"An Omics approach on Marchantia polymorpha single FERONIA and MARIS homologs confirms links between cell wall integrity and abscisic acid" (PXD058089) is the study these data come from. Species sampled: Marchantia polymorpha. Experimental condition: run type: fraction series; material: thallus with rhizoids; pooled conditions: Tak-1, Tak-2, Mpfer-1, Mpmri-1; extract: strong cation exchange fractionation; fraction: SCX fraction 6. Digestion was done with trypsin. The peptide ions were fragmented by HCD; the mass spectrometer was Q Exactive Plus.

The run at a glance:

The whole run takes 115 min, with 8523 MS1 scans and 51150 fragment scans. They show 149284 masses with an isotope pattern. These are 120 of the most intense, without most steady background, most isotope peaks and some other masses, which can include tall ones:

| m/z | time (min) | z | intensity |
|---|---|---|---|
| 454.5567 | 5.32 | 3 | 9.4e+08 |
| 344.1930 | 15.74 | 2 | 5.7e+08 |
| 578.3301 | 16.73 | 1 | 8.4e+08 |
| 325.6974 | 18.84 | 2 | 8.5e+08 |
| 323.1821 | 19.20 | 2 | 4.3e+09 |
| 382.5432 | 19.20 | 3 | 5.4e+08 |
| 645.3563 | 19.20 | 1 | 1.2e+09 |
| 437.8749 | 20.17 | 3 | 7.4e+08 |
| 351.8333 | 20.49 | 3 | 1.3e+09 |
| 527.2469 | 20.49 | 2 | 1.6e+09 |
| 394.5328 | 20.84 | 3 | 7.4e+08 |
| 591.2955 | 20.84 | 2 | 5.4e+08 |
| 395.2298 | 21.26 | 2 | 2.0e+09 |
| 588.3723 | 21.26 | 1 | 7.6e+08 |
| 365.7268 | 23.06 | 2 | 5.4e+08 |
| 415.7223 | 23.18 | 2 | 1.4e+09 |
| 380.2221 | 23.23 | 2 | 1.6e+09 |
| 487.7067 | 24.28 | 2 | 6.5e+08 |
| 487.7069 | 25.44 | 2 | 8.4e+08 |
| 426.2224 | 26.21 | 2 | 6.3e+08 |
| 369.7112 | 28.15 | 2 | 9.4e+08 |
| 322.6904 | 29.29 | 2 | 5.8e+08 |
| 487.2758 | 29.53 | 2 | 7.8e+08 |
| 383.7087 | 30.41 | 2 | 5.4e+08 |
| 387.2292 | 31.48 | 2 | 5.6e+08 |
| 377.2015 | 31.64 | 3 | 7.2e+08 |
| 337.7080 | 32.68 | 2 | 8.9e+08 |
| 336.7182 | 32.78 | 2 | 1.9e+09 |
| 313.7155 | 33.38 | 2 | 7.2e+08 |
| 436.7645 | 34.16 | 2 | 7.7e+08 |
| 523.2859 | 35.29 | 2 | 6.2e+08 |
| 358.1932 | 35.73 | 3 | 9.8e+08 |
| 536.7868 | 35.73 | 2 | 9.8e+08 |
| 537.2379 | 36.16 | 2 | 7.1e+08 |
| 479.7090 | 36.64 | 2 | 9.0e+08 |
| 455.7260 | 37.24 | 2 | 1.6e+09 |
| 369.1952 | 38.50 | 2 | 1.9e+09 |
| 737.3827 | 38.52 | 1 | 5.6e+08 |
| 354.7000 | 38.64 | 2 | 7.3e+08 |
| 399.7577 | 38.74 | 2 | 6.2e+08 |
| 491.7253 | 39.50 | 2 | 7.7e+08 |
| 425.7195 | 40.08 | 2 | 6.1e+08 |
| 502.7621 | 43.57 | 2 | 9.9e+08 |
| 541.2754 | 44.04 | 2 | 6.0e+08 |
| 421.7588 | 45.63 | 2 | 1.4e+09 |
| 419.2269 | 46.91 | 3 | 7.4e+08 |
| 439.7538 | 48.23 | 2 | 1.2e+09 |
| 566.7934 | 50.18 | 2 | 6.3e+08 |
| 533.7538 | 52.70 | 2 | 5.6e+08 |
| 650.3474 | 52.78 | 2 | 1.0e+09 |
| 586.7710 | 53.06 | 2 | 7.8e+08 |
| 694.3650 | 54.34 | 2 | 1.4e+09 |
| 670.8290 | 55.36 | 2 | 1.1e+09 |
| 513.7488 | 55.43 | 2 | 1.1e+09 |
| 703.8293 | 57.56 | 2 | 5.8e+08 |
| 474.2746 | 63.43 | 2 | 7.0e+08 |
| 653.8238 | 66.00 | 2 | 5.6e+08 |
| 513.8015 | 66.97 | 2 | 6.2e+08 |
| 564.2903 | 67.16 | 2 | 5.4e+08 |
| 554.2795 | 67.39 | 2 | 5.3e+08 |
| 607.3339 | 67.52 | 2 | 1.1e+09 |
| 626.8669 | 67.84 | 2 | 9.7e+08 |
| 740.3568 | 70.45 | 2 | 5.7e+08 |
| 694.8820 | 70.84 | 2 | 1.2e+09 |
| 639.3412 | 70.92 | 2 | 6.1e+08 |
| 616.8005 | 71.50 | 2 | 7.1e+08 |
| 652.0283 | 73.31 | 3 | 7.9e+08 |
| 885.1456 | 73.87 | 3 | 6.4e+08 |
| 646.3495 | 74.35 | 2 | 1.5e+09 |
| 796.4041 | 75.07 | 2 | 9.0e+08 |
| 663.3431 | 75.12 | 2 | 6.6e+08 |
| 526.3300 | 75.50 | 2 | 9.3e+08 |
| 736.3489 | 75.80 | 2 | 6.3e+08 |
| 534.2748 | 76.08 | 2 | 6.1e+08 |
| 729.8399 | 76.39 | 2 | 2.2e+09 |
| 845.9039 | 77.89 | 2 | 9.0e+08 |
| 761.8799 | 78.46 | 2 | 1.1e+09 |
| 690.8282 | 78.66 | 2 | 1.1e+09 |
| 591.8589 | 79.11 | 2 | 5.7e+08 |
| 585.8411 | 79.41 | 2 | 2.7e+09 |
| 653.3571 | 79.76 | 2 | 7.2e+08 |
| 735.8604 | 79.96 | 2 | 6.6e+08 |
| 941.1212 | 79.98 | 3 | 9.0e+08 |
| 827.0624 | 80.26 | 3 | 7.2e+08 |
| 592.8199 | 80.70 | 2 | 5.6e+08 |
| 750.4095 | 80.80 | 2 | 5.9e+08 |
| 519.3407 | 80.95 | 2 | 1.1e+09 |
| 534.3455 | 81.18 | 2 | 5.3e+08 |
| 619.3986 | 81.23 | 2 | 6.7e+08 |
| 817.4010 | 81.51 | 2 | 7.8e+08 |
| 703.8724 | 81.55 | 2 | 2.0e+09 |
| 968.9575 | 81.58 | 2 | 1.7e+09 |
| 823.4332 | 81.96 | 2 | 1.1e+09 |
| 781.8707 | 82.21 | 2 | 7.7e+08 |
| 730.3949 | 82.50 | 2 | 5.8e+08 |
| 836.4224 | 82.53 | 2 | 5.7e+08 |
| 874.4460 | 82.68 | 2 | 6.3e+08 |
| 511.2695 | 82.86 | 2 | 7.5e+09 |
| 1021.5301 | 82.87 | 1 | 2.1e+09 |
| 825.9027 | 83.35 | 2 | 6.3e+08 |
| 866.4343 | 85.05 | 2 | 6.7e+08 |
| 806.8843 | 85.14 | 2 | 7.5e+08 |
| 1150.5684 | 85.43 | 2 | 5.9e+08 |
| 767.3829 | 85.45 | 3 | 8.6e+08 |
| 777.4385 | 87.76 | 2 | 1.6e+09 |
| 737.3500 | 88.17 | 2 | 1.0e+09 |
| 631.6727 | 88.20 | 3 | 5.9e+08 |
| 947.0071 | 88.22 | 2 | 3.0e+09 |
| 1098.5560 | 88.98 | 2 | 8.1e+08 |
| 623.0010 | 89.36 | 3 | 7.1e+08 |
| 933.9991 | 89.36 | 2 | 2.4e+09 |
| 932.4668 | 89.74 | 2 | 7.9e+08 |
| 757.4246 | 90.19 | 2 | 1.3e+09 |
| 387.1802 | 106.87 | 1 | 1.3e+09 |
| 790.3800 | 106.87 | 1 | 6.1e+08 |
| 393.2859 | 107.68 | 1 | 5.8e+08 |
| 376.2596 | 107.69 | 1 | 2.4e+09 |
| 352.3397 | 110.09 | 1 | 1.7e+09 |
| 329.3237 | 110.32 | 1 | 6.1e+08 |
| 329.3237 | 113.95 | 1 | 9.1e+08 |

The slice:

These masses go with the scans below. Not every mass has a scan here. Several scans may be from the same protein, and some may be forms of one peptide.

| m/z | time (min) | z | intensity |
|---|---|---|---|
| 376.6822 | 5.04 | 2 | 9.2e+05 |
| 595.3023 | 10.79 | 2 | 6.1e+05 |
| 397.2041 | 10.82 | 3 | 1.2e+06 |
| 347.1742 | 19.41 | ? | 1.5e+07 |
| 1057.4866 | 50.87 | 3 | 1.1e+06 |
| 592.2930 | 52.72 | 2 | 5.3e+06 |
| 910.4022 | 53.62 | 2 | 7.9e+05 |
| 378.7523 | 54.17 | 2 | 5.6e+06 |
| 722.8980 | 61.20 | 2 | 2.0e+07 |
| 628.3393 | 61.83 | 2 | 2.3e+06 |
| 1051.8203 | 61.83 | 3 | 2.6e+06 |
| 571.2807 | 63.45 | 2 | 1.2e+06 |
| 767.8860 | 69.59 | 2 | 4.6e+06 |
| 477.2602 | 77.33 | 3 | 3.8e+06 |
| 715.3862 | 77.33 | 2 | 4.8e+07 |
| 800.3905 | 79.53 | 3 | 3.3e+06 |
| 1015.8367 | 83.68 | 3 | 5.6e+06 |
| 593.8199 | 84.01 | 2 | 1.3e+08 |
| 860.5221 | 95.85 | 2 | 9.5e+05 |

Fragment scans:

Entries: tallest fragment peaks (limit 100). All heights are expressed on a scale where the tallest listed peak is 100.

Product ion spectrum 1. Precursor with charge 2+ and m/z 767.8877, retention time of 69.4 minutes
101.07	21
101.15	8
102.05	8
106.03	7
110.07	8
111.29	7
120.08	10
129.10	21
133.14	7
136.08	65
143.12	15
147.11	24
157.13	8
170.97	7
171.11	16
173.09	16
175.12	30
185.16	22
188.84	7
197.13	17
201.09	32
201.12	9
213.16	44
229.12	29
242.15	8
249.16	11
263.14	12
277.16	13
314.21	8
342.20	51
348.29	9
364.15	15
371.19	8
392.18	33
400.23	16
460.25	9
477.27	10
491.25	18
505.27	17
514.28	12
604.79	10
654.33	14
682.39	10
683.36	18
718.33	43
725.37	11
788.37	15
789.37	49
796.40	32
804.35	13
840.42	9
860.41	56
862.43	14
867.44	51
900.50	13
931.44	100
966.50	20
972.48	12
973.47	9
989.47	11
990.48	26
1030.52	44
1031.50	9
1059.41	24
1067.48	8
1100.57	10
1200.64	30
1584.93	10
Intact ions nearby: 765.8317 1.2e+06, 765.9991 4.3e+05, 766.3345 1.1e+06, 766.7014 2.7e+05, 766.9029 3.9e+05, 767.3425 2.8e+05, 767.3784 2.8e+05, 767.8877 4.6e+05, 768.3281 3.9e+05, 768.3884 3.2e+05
Plausible peptides: {"LDLYVAAAGM[Oxidation]NPQR": "99%"}
From: Malic enzyme (AXG93_473s1040, A0A176W3M0)
Fragment matches: y1 (175.12), y3 (400.23), y4 (514.28), y6 (718.33), y7 (789.37), y8 (860.41), y9 (931.44), y10 (1030.52), b2 (229.12), b3 (342.20), b4 (505.27), y6-CH4SO (654.33), y7-CH4SO (725.37), y8-CH4SO (796.40), y9-CH4SO (867.44), a2 (201.12), a3 (314.21), a4 (477.27), internal VAA (242.15), internal DLY (392.18), internal DLYV (491.25), imm(Q) (101.07), imm(Y) (136.08)

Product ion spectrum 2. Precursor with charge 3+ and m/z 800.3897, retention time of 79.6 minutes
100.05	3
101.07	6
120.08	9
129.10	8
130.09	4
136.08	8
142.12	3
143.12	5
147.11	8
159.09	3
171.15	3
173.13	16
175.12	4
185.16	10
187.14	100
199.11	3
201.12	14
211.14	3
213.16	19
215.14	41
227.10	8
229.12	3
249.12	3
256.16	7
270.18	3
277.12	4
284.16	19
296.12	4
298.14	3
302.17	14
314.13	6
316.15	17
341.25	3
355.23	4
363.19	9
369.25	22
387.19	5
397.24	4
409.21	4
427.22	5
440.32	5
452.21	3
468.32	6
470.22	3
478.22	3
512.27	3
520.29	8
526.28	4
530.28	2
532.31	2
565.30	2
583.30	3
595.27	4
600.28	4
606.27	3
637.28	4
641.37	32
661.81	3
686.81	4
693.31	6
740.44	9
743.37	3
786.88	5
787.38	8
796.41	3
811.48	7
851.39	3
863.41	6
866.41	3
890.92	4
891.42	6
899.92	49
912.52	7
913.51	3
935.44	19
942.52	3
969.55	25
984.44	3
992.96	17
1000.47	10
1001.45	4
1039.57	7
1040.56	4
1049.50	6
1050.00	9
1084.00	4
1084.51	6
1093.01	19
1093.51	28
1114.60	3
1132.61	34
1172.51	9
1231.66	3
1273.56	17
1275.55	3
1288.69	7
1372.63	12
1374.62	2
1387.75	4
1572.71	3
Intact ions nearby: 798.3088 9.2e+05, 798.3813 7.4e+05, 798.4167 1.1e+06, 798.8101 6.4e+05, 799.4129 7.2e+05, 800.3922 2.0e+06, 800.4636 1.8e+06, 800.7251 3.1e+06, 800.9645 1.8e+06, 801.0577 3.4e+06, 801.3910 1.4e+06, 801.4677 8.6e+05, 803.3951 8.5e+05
Plausible peptides: {"TLSLDAPESIVTGDHGLSGADSEK": "99%"}
From: Uncharacterized protein (AXG93_4368s1110, A0A176VZJ3)
Fragment matches: y1 (147.11), y3 (363.19), y6 (606.27), y7 (693.31), y9 (863.41), y10 (1000.47), y12 (1172.51), y13 (1273.56), y13 2+ (637.28), y14 (1372.63), y14 2+ (686.81), y15 2+ (743.37), y16 2+ (786.88), y17 2+ (851.39), y18 2+ (899.92), y19 2+ (935.44), y20 2+ (992.96), y21 2+ (1049.50), y22 2+ (1093.01), b2 (215.14), b3 (302.17), b5 (530.28), y1-H2O (129.10), y1-NH3 (130.09), y18-H2O 2+ (890.92), y18-NH3 2+ (891.42), y20-NH3 2+ (984.44), y22-H2O 2+ (1084.00), b3-H2O (284.16), b4-H2O (397.24), b5-H2O (512.27), b6-H2O (583.30), a2 (187.14), internal LS-CO (173.13), internal PE-CO (199.11), internal LS (201.12), internal PE (227.10), internal LD (229.12), internal PES-H2O (296.12), internal APE (298.14), internal PES (314.13), internal SLD (316.15), internal SLDA (387.19), internal PESI (427.22), internal PESIV (526.28), y16 2+ isotope (787.38), y21 2+ isotope (1050.00), y22-H2O 2+ isotope (1084.51), y22 2+ isotope (1093.51)
Further peaks fit a co-eluting peptide: IVVGVYGTAVPIGAQR (2+, m/z 800.46): y1 (175.12), b2 (213.16), b4 (369.25), b5 (468.32), y6 (641.37), y7 (740.44), y8 (811.48), y9 (912.52), y10 (969.55), y11 (1132.61), y13 (1288.69)

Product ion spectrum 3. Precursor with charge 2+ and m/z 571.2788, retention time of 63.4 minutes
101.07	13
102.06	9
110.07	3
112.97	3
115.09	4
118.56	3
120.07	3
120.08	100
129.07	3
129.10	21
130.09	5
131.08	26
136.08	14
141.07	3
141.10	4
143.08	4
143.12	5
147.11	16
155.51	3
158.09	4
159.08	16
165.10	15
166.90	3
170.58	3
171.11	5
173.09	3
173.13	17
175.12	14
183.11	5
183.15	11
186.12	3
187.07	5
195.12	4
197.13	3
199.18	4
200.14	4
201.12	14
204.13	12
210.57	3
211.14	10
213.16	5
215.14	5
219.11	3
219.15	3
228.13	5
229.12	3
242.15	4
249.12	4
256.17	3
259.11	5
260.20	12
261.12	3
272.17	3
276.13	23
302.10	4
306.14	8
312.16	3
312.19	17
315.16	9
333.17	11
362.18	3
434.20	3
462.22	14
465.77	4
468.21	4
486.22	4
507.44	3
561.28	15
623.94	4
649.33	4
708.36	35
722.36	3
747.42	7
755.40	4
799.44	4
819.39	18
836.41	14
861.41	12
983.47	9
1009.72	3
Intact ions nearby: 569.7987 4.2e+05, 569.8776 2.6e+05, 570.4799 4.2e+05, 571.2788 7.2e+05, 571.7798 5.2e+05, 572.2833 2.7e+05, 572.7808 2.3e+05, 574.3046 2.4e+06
Plausible peptides: {"SAFQFVEEGK": "99%"}
From: Uncharacterized protein (AXG93_2018s1200, A0A176WE89)
Fragment matches: y1 (147.11), y2 (204.13), y3 (333.17), y4 (462.22), y5 (561.28), y6 (708.36), y7 (836.41), y8 (983.47), b2 (159.08), b3 (306.14), b4 (434.20), y1-H2O (129.10), y1-NH3 (130.09), y2-H2O (186.12), y3-H2O (315.16), y7-NH3 (819.39), b2-H2O (141.07), a2 (131.08), internal EG (187.07), internal VE-CO (201.12), internal AF (219.11), internal VE (229.12), internal FQ (276.13), imm(Q) (101.07), imm(E) (102.06), imm(F) (120.08)

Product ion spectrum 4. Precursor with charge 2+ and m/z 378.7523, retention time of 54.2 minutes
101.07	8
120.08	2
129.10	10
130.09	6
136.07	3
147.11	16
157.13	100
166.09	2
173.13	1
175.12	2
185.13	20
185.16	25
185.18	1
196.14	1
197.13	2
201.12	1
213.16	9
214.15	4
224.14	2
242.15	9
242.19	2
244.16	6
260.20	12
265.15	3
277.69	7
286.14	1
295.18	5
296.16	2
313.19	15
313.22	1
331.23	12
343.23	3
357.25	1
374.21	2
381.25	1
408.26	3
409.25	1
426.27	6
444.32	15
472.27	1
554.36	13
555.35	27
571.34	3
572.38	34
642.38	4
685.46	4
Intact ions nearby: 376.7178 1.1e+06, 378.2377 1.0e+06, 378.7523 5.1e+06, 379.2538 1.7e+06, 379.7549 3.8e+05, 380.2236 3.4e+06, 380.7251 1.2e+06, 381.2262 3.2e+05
Plausible peptides: {"AIQLALK": "50%", "ALQLALK": "50%"}
These differ only by I and L, which have the same mass.
From: Uncharacterized protein (AXG93_4368s1110, A0A176VZJ3)
Fragment matches for the leading candidate: y1 (147.11), y2 (260.20), y3 (331.23), y4 (444.32), y5 (572.38), y6 (685.46), y6 2+ (343.23), b2 (185.13), b3 (313.19), b4 (426.27), y1-H2O (129.10), y1-NH3 (130.09), y2-H2O (242.19), y3-H2O (313.22), y5-NH3 (555.35), b3-H2O (295.18), b3-NH3 (296.16), b4-H2O (408.26), a2 (157.13), internal IQ-CO (214.15), internal IQ (242.15), imm(Q) (101.07)

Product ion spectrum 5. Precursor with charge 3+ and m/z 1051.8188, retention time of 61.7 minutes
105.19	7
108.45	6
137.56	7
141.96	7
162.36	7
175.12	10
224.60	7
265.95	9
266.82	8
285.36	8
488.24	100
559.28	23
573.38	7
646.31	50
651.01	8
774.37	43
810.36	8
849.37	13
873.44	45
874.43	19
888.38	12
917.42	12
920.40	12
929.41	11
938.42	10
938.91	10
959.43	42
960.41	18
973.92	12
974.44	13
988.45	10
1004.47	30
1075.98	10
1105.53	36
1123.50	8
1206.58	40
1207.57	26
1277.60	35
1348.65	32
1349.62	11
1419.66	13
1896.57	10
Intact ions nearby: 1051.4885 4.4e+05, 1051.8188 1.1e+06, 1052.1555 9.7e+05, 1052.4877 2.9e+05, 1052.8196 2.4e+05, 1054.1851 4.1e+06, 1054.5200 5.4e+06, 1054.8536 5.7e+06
Plausible peptides: {"FSHDTATQAPTETTGSTAAATTMVQSAPSER with an M+1 precursor": "90%"}
From: Uncharacterized protein (AXG93_2018s1200, A0A176WE89)
Fragment matches: y1 (175.12), y4 (488.24), y5 (559.28), y6 (646.31), y7 (774.37), y8 (873.44), y9 (1004.47), y10 (1105.53), y11 (1206.58), y12 (1277.60), y13 (1348.65), y14 (1419.66), b8 (888.38), b9 (959.43), b19 2+ (938.42), b20 2+ (973.92), y18-H2O 2+ (874.43), b19-H2O 2+ (929.41)

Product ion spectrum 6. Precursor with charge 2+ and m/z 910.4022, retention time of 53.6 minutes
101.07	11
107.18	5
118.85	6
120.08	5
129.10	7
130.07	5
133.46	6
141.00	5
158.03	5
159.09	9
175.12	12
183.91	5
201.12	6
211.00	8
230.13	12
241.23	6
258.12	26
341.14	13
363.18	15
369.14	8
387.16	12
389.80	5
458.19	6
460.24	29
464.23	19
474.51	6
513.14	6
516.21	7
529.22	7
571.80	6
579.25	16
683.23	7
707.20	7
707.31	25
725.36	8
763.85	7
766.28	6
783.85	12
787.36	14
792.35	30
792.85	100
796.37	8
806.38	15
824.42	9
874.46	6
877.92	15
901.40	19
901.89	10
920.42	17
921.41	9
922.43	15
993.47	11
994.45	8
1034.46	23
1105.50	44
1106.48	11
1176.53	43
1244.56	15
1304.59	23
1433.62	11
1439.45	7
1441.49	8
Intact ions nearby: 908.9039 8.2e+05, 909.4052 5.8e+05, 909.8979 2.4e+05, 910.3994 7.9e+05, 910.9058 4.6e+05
Plausible peptides: {"WAEEQAANNVQDTGMR": "99%"}
From: Uncharacterized protein (AXG93_4368s1110, A0A176VZJ3)
Fragment matches: y1 (175.12), y3 (363.18), y4 (464.23), y5 (579.25), y6 (707.31), y7 (806.38), y8 (920.42), y9 (1034.46), y10 (1105.50), y11 (1176.53), y12 (1304.59), b2 (258.12), b3 (387.16), b4 (516.21), a2 (230.13), prec-H2O 2+ (901.40), prec-NH3 2+ (901.89), imm(Q) (101.07), imm(W) (159.09)

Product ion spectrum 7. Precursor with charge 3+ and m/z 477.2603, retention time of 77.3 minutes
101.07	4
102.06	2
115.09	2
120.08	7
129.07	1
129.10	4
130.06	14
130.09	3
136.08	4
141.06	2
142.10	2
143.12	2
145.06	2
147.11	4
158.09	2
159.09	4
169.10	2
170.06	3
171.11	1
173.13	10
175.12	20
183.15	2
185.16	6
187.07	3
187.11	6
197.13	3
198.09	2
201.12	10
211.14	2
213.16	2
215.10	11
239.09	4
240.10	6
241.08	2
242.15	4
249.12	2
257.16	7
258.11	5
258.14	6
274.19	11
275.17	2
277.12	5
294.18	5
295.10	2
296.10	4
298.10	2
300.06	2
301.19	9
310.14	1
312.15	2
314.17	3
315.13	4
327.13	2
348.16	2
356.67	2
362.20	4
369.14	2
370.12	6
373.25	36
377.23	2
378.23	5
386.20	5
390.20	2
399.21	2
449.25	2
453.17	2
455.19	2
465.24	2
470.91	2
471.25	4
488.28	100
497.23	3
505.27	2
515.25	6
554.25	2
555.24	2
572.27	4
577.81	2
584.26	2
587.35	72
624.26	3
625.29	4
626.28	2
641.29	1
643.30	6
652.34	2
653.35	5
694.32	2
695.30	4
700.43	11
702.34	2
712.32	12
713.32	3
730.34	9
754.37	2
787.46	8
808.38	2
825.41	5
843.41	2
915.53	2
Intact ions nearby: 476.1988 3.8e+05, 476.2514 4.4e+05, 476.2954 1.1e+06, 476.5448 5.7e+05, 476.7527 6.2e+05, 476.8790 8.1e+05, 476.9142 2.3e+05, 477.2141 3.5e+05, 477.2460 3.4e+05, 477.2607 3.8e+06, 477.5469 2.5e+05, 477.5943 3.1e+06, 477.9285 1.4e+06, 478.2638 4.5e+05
Plausible peptides: {"SGLQEGASLVDVVR": "99%"}
From: Malic enzyme (AXG93_473s1040, A0A176W3M0)
Fragment matches: y1 (175.12), y2 (274.19), y3 (373.25), y4 (488.28), y5 (587.35), y5 2+ (294.18), y6 (700.43), y7 (787.46), y9 (915.53), b2 (145.06), b3 (258.14), b4 (386.20), b5 (515.25), b6 (572.27), b7 (643.30), b8 (730.34), b9 (843.41), y1-NH3 (158.09), y2-NH3 (257.16), y9-H2O 2+ (449.25), y11-H2O 2+ (577.81), b5-H2O (497.23), b6-H2O (554.25), b6-NH3 (555.24), b7-H2O (625.29), b7-NH3 (626.28), b8-H2O (712.32), b9-H2O (825.41), a8 (702.34), prec-H2O 3+ (471.25), internal GA (129.07), internal GL-CO (143.12), internal GL (171.11), internal SL-CO (173.13), internal LV-CO (185.16), internal EG (187.07), internal VD-CO (187.11), internal SL (201.12), internal LV (213.16), internal VD (215.10), internal QE-H2O (240.10), internal LQ (242.15), internal QE (258.11), internal VDV (314.17), internal QEG (315.13), imm(Q) (101.07), imm(E) (102.06)

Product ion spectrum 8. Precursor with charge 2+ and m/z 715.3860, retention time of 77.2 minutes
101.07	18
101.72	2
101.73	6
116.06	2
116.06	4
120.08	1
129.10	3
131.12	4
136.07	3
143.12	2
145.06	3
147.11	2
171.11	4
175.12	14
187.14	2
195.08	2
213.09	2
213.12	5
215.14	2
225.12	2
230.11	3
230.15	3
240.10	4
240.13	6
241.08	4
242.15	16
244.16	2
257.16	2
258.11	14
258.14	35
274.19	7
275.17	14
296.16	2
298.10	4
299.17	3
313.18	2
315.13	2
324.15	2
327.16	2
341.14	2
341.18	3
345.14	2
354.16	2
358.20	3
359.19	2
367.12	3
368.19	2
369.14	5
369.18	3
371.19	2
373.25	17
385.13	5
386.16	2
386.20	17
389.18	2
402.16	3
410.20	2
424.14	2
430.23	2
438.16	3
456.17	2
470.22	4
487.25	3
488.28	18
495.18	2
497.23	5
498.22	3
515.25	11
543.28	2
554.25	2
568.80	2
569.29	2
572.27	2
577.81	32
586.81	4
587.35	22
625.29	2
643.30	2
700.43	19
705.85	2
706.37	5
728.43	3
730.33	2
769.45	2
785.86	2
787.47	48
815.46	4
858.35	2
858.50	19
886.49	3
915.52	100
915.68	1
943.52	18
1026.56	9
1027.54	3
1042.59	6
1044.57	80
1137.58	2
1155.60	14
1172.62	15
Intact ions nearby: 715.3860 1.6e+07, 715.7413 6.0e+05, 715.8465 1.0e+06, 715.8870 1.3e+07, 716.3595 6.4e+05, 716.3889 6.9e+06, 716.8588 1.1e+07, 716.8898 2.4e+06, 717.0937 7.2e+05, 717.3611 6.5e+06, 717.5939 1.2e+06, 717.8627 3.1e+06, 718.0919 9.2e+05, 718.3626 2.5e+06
The same neutral mass as scan 7, at another charge and at about the same time. The peaks in common include that scan's y1, y2, y3, y4, y5, y6, y7 and y9.
Plausible peptides: {"SGLQEGASLVDVVR": "99%"}
From: Malic enzyme (AXG93_473s1040, A0A176W3M0)
Fragment matches: y1 (175.12), y2 (274.19), y3 (373.25), y4 (488.28), y5 (587.35), y6 (700.43), y7 (787.47), y8 (858.50), y9 (915.52), y10 (1044.57), y11 (1172.62), y11 2+ (586.81), b2 (145.06), b3 (258.14), b4 (386.20), b5 (515.25), b6 (572.27), b7 (643.30), b8 (730.33), y2-NH3 (257.16), y7-H2O (769.45), y10-H2O (1026.56), y10-NH3 (1027.54), y11-NH3 (1155.60), y11-H2O 2+ (577.81), b3-H2O (240.13), b4-H2O (368.19), b4-NH3 (369.18), b5-H2O (497.23), b5-NH3 (498.22), b6-H2O (554.25), b7-H2O (625.29), a3 (230.15), a4 (358.20), a5 (487.25), internal GL-CO (143.12), internal GL (171.11), internal QE-CO (230.11), internal QE-H2O (240.10), internal LQ (242.15), internal QE (258.11), internal GLQ (299.17), internal QEG (315.13), internal EGAS (345.14), internal LQE (371.19), imm(Q) (101.07)

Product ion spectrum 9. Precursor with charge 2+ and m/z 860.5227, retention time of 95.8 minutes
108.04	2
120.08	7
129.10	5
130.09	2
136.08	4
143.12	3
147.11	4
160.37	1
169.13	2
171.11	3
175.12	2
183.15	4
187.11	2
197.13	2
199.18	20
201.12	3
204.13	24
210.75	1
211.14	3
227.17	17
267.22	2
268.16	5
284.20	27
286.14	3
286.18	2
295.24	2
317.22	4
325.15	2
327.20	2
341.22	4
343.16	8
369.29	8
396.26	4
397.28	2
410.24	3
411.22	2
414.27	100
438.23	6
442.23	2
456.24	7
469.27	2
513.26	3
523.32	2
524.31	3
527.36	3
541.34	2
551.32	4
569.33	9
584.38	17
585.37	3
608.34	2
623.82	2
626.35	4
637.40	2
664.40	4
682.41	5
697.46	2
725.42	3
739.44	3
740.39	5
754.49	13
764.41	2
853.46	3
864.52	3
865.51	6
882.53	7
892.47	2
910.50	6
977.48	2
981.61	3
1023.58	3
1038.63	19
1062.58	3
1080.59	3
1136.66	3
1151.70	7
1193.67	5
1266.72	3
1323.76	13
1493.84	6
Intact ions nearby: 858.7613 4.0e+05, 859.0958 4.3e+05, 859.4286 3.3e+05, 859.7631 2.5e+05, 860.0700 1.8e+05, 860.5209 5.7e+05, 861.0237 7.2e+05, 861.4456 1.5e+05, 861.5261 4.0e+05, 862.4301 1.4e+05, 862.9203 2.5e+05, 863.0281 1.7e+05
Plausible peptides: {"ILGLGDLGVQGIGIPIGK": "99%"}
From: Malic enzyme (AXG93_473s1040, A0A176W3M0)
Fragment matches: y1 (147.11), y2 (204.13), y3 (317.22), y4 (414.27), y5 (527.36), y6 (584.38), y7 (697.46), y8 (754.49), y9 (882.53), y10 (981.61), y11 (1038.63), y12 (1151.70), y13 (1266.72), y14 (1323.76), b2 (227.17), b3 (284.20), b4 (397.28), b6 (569.33), b7 (682.41), b8 (739.44), b11 (1023.58), b12 (1136.66), b13 (1193.67), y1-H2O (129.10), y1-NH3 (130.09), y2-NH3 (187.11), y4-H2O (396.26), y9-NH3 (865.51), b6-H2O (551.32), b7-H2O (664.40), a2 (199.18), a4 (369.29), internal LG-CO (143.12), internal LG (171.11), internal IP-CO (183.15), internal IP (211.14), internal GIP (268.16), internal LGD (286.14), internal LGLG (341.22), internal GLGD (343.16)

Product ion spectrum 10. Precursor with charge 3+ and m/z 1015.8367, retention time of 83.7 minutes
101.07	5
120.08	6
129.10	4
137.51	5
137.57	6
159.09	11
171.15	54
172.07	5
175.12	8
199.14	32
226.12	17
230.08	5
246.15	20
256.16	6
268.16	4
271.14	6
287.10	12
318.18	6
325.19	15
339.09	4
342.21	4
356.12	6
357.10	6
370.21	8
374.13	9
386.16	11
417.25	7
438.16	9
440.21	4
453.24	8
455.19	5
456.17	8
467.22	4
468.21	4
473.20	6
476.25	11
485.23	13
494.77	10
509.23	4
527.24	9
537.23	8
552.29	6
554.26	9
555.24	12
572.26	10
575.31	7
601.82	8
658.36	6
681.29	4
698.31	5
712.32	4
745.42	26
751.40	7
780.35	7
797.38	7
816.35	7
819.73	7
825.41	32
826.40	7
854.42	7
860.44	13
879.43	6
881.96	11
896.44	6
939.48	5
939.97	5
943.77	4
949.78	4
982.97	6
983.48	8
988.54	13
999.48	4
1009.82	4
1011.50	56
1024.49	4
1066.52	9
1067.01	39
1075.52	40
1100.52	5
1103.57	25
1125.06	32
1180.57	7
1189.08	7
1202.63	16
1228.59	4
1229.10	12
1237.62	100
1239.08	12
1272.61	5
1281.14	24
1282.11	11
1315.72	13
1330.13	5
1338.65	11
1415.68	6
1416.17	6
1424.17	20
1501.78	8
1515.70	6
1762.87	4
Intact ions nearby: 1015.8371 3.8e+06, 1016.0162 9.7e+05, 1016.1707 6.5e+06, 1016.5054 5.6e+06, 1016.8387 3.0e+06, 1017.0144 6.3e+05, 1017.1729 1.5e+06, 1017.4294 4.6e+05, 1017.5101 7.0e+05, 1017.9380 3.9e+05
Plausible peptides: {"VVGNDSPQVQGSDNFWLVDKDGLVTEAR": "99%"}
From: Malic enzyme (AXG93_473s1040, A0A176W3M0)
Fragment matches: y1 (175.12), y2 (246.15), y4 (476.25), y5 (575.31), y7 (745.42), y8 (860.44), y9 (988.54), y9 2+ (494.77), y10 (1103.57), y10 2+ (552.29), y11 (1202.63), y11 2+ (601.82), y12 (1315.72), y12 2+ (658.36), y13 (1501.78), y13 2+ (751.40), y15 2+ (881.96), y16 2+ (939.48), y18 2+ (1011.50), y19 2+ (1075.52), y20 2+ (1125.06), y21 2+ (1189.08), y22 2+ (1237.62), y23 2+ (1281.14), y24 2+ (1338.65), y26 2+ (1424.17), b2 (199.14), b3 (256.16), b4 (370.21), b5 (485.23), b6 (572.26), b8 (797.38), b9 (896.44), b10 (1024.49), y19-H2O 2+ (1066.52), y19-NH3 2+ (1067.01), y21-NH3 2+ (1180.57), y22-NH3 2+ (1229.10), y23-NH3 2+ (1272.61), y24-NH3 2+ (1330.13), b5-H2O (467.22), b5-NH3 (468.21), b6-H2O (554.26), b6-NH3 (555.24), b8-NH3 (780.35), a2 (171.15), a4 (342.21), internal GN (172.07), internal PQ (226.12), internal ND (230.08), internal VGN (271.14), internal GND (287.10), internal PQV (325.19), internal GNDS (374.13), internal VGND (386.16), internal PQVQ (453.24), imm(Q) (101.07), imm(F) (120.08), imm(W) (159.09)

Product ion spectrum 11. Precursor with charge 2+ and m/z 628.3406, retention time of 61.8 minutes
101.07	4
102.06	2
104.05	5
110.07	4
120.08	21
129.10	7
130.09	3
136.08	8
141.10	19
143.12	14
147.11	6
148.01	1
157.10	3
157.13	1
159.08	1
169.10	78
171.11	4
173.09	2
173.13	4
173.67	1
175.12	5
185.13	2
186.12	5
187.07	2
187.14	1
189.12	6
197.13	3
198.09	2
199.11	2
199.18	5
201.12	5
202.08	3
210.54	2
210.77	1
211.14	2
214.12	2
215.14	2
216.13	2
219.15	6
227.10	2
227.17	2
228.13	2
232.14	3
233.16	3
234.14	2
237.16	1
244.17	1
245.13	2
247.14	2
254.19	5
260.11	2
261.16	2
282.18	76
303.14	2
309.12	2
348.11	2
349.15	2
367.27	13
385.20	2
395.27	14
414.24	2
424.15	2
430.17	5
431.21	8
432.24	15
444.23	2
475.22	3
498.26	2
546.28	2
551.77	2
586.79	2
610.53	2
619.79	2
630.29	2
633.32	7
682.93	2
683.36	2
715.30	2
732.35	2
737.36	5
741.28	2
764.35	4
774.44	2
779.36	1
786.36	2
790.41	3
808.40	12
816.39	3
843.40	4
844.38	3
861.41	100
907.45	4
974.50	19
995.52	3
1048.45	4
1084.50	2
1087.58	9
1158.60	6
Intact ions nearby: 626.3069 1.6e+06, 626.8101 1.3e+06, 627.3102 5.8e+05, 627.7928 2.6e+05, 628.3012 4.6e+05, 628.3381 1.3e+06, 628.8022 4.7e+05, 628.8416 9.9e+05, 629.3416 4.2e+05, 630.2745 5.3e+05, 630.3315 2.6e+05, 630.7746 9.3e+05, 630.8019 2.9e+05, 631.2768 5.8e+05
Plausible peptides: {"PAILPMSNPTSK": "99%"}
From: Malic enzyme (AXG93_473s1040, A0A176W3M0)
Fragment matches: y1 (147.11), y2 (234.14), y4 (432.24), y5 (546.28), y6 (633.32), y7 (764.35), y8 (861.41), y8 2+ (431.21), y9 (974.50), y10 (1087.58), y11 (1158.60), b2 (169.10), b3 (282.18), b4 (395.27), y1-H2O (129.10), y1-NH3 (130.09), y2-H2O (216.13), y4-H2O (414.24), y8-H2O (843.40), y8-NH3 (844.38), a2 (141.10), a3 (254.19), a4 (367.27), internal AI-CO (157.13), internal PT-CO (171.11), internal AI (185.13), internal PT (199.11), internal IL-CO (199.18), internal SN (202.08), internal LP (211.14), internal IL (227.17), internal PMSN (430.17), imm(M) (104.05)

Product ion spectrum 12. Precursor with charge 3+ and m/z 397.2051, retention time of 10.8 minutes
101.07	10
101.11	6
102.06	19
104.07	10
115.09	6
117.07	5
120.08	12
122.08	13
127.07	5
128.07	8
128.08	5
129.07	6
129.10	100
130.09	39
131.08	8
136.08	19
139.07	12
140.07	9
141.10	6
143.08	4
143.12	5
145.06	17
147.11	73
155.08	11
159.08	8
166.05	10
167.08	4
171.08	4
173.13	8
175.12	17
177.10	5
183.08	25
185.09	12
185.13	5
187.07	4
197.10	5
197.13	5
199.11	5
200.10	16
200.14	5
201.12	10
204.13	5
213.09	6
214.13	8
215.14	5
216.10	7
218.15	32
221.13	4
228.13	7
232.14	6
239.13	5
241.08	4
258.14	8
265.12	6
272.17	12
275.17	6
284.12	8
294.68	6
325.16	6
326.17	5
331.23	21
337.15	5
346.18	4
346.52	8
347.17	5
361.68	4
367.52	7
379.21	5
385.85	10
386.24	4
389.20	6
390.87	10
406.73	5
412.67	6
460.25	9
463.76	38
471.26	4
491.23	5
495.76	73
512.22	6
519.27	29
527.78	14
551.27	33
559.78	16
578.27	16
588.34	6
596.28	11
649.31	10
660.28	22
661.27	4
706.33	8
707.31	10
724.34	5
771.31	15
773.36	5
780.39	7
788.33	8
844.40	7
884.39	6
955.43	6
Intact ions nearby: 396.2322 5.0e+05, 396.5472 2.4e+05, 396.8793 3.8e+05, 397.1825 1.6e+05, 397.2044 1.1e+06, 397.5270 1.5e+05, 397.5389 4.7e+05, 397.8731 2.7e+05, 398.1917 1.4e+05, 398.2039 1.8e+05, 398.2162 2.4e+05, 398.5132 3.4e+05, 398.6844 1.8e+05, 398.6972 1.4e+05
Plausible peptides: {"AQGRPM[Oxidation]SDIAK": "99%"}
From: Malic enzyme (AXG93_473s1040, A0A176W3M0)
Fragment matches: y1 (147.11), y2 (218.15), y3 (331.23), y7 2+ (389.20), y9 2+ (495.76), y10 2+ (559.78), b2 (200.10), y1-H2O (129.10), y1-NH3 (130.09), y2-H2O (200.14), y2-NH3 (201.12), y5-H2O 2+ (258.14), y9-CH4SO 2+ (463.76), y10-CH4SO 2+ (527.78), y10-NH3 2+ (551.27), b2-NH3 (183.08), b9-NH3 (955.43), imm(Q) (101.07), imm(K) (101.11)

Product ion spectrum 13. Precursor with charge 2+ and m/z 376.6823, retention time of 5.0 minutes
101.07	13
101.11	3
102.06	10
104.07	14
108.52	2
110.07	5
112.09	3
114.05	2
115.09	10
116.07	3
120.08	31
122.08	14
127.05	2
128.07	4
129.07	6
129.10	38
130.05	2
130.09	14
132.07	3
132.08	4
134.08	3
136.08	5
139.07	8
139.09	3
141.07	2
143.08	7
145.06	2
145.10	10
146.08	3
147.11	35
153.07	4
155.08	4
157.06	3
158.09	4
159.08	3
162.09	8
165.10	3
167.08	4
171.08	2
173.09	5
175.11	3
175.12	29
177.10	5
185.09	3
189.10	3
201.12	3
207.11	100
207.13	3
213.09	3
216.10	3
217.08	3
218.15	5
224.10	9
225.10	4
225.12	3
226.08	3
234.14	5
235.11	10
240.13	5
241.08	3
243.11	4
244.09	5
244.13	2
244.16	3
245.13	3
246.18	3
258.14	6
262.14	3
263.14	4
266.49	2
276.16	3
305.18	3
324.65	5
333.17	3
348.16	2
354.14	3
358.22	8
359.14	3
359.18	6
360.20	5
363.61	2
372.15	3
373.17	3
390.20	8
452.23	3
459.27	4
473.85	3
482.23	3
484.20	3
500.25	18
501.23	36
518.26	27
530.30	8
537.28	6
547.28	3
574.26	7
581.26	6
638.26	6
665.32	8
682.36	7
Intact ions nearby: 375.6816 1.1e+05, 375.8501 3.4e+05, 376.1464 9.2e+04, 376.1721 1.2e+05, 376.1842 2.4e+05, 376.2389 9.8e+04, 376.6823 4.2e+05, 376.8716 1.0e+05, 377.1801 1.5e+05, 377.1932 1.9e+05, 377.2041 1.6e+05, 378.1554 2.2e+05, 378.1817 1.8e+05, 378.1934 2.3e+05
Plausible peptides: {"SQFGDAK": "85%"}
From: Uncharacterized protein (AXG93_2018s1200, A0A176WE89)
Fragment matches: y1 (147.11), y2 (218.15), y3 (333.17), y4 (390.20), y5 (537.28), y6 (665.32), b2 (216.10), y1-H2O (129.10), y1-NH3 (130.09), y2-NH3 (201.12), y4-NH3 (373.17), y6-NH3 2+ (324.65), imm(Q) (101.07), imm(K) (101.11), imm(F) (120.08)

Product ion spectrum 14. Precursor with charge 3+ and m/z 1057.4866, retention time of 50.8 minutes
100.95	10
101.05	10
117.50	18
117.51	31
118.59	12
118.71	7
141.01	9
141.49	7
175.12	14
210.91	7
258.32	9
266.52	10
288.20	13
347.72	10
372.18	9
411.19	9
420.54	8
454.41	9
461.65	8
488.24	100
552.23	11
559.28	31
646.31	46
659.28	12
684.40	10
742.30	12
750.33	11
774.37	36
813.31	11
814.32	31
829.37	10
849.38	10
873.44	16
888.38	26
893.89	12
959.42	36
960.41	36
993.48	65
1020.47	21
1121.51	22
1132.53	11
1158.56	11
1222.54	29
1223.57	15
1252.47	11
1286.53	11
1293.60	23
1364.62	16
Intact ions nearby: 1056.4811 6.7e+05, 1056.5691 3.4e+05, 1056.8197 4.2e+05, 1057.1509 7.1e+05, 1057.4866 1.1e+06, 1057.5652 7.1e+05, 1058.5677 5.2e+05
Plausible peptides: {"FSHDTATQAPTETTGSTAAATTM[Oxidation]VQSAPSER with an M+2 precursor": "90%"}
From: Uncharacterized protein (AXG93_2018s1200, A0A176WE89)
Fragment matches: y1 (175.12), y4 (488.24), y5 (559.28), y6 (646.31), y7 (774.37), y8 (873.44), y9 (1020.47), y10 (1121.51), y12 (1293.60), y13 (1364.62), b6 (659.28), b8 (888.38), b9 (959.42), y11-CH4SO (1158.56), b7-H2O (742.30), b18-H2O 2+ (893.89), internal ATQA (372.18)

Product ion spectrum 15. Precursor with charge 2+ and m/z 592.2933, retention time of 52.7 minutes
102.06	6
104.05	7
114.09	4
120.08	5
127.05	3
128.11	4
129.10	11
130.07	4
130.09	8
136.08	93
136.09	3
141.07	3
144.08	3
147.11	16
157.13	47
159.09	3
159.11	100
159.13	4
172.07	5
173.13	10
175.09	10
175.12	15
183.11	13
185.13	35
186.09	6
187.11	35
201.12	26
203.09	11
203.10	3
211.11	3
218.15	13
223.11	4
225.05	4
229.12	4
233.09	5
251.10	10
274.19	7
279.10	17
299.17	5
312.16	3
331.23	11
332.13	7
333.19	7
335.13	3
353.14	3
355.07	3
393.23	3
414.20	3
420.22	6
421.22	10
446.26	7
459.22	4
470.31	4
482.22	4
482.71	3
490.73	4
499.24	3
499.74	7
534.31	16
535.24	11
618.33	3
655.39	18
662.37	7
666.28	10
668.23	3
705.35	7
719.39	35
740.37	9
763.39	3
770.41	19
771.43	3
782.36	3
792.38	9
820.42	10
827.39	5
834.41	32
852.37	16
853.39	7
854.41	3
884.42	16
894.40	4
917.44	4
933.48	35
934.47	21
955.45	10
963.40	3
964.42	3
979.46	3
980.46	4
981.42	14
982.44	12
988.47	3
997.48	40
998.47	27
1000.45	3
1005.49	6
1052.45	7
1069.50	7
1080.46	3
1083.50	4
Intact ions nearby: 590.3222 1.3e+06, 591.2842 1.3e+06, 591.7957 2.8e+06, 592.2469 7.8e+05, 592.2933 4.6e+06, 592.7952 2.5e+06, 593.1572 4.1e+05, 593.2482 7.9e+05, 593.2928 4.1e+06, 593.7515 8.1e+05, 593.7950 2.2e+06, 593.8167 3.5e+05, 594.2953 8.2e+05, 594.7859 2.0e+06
Plausible peptides: {"SVYDGQLM[Oxidation]VR": "99%"}
From: ER lumen protein retaining receptor (AXG93_4368s1070, A0A176VXW5)
Fragment matches: y1 (175.12), y2 (274.19), y3 (421.22), y4 (534.31), y5 (662.37), y6 (719.39), y7 (834.41), y8 (997.48), y8 2+ (499.24), b2 (187.11), y4-CH4SO (470.31), y6-CH4SO (655.39), y7-CH4SO (770.41), y8-CH4SO (933.48), y8-NH3 2+ (490.73), a2 (159.11), internal DGQL (414.20), imm(M) (104.05), imm(Y) (136.08)
Further peaks fit a co-eluting peptide: LANGSM[Oxidation]FDIAK (2+, m/z 591.79): y1 (147.11), b2 (185.13), y2 (218.15), b3 (299.17), y3 (331.23), y4 (446.26), y6 (740.37), y8 (884.42), y9 (998.47), y10 (1069.50)

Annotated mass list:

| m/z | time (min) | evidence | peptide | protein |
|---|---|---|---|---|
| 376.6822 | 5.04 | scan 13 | SQFGDAK | Uncharacterized protein (A0A176WE89) |
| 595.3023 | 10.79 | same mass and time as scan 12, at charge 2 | AQGRPM[Oxidation]SDIAK | Malic enzyme (A0A176W3M0) |
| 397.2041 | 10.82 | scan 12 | AQGRPM[Oxidation]SDIAK | Malic enzyme (A0A176W3M0) |
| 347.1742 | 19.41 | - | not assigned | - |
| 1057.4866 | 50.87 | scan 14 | FSHDTATQAPTETTGSTAAATTM[Oxidation]VQSAPSER with an M+2 precursor | Uncharacterized protein (A0A176WE89) |
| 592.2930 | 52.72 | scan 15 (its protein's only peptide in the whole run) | SVYDGQLM[Oxidation]VR | ER lumen protein retaining receptor (A0A176VXW5) (rests on one peptide) |
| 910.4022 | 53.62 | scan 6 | WAEEQAANNVQDTGMR | Uncharacterized protein (A0A176VZJ3) |
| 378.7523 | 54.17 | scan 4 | AIQLALK (I or L uncertain) | Uncharacterized protein (A0A176VZJ3) |
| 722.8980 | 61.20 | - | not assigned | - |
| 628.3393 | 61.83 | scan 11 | PAILPMSNPTSK | Malic enzyme (A0A176W3M0) |
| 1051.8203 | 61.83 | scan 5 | FSHDTATQAPTETTGSTAAATTMVQSAPSER with an M+1 precursor | Uncharacterized protein (A0A176WE89) |
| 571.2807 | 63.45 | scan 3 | SAFQFVEEGK | Uncharacterized protein (A0A176WE89) |
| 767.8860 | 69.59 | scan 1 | LDLYVAAAGM[Oxidation]NPQR | Malic enzyme (A0A176W3M0) |
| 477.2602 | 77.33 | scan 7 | SGLQEGASLVDVVR | Malic enzyme (A0A176W3M0) |
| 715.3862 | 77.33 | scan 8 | SGLQEGASLVDVVR | Malic enzyme (A0A176W3M0) |
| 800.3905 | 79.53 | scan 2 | TLSLDAPESIVTGDHGLSGADSEK | Uncharacterized protein (A0A176VZJ3) |
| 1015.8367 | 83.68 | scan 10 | VVGNDSPQVQGSDNFWLVDKDGLVTEAR | Malic enzyme (A0A176W3M0) |
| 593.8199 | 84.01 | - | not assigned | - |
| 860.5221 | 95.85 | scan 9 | ILGLGDLGVQGIGIPIGK | Malic enzyme (A0A176W3M0) |

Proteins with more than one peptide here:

- Scans 1, 7, 8, 9, 10, 11 and 12: 6 peptides of Malic enzyme (AXG93_473s1040, A0A176W3M0). These scans cover residues 198-229, 328-338, 364-391, 411-424 and 457-468 of its 623 residues.
- Scans 2, 4 and 6: 3 peptides of Uncharacterized protein (AXG93_4368s1110, A0A176VZJ3). These scans cover residues 194-217, 350-365 and 494-500 of its 648 residues.
- Scans 3, 5, 13 and 14: 3 peptides of Uncharacterized protein (AXG93_2018s1200, A0A176WE89). These scans cover residues 53-83, 337-346 and 358-364 of its 698 residues.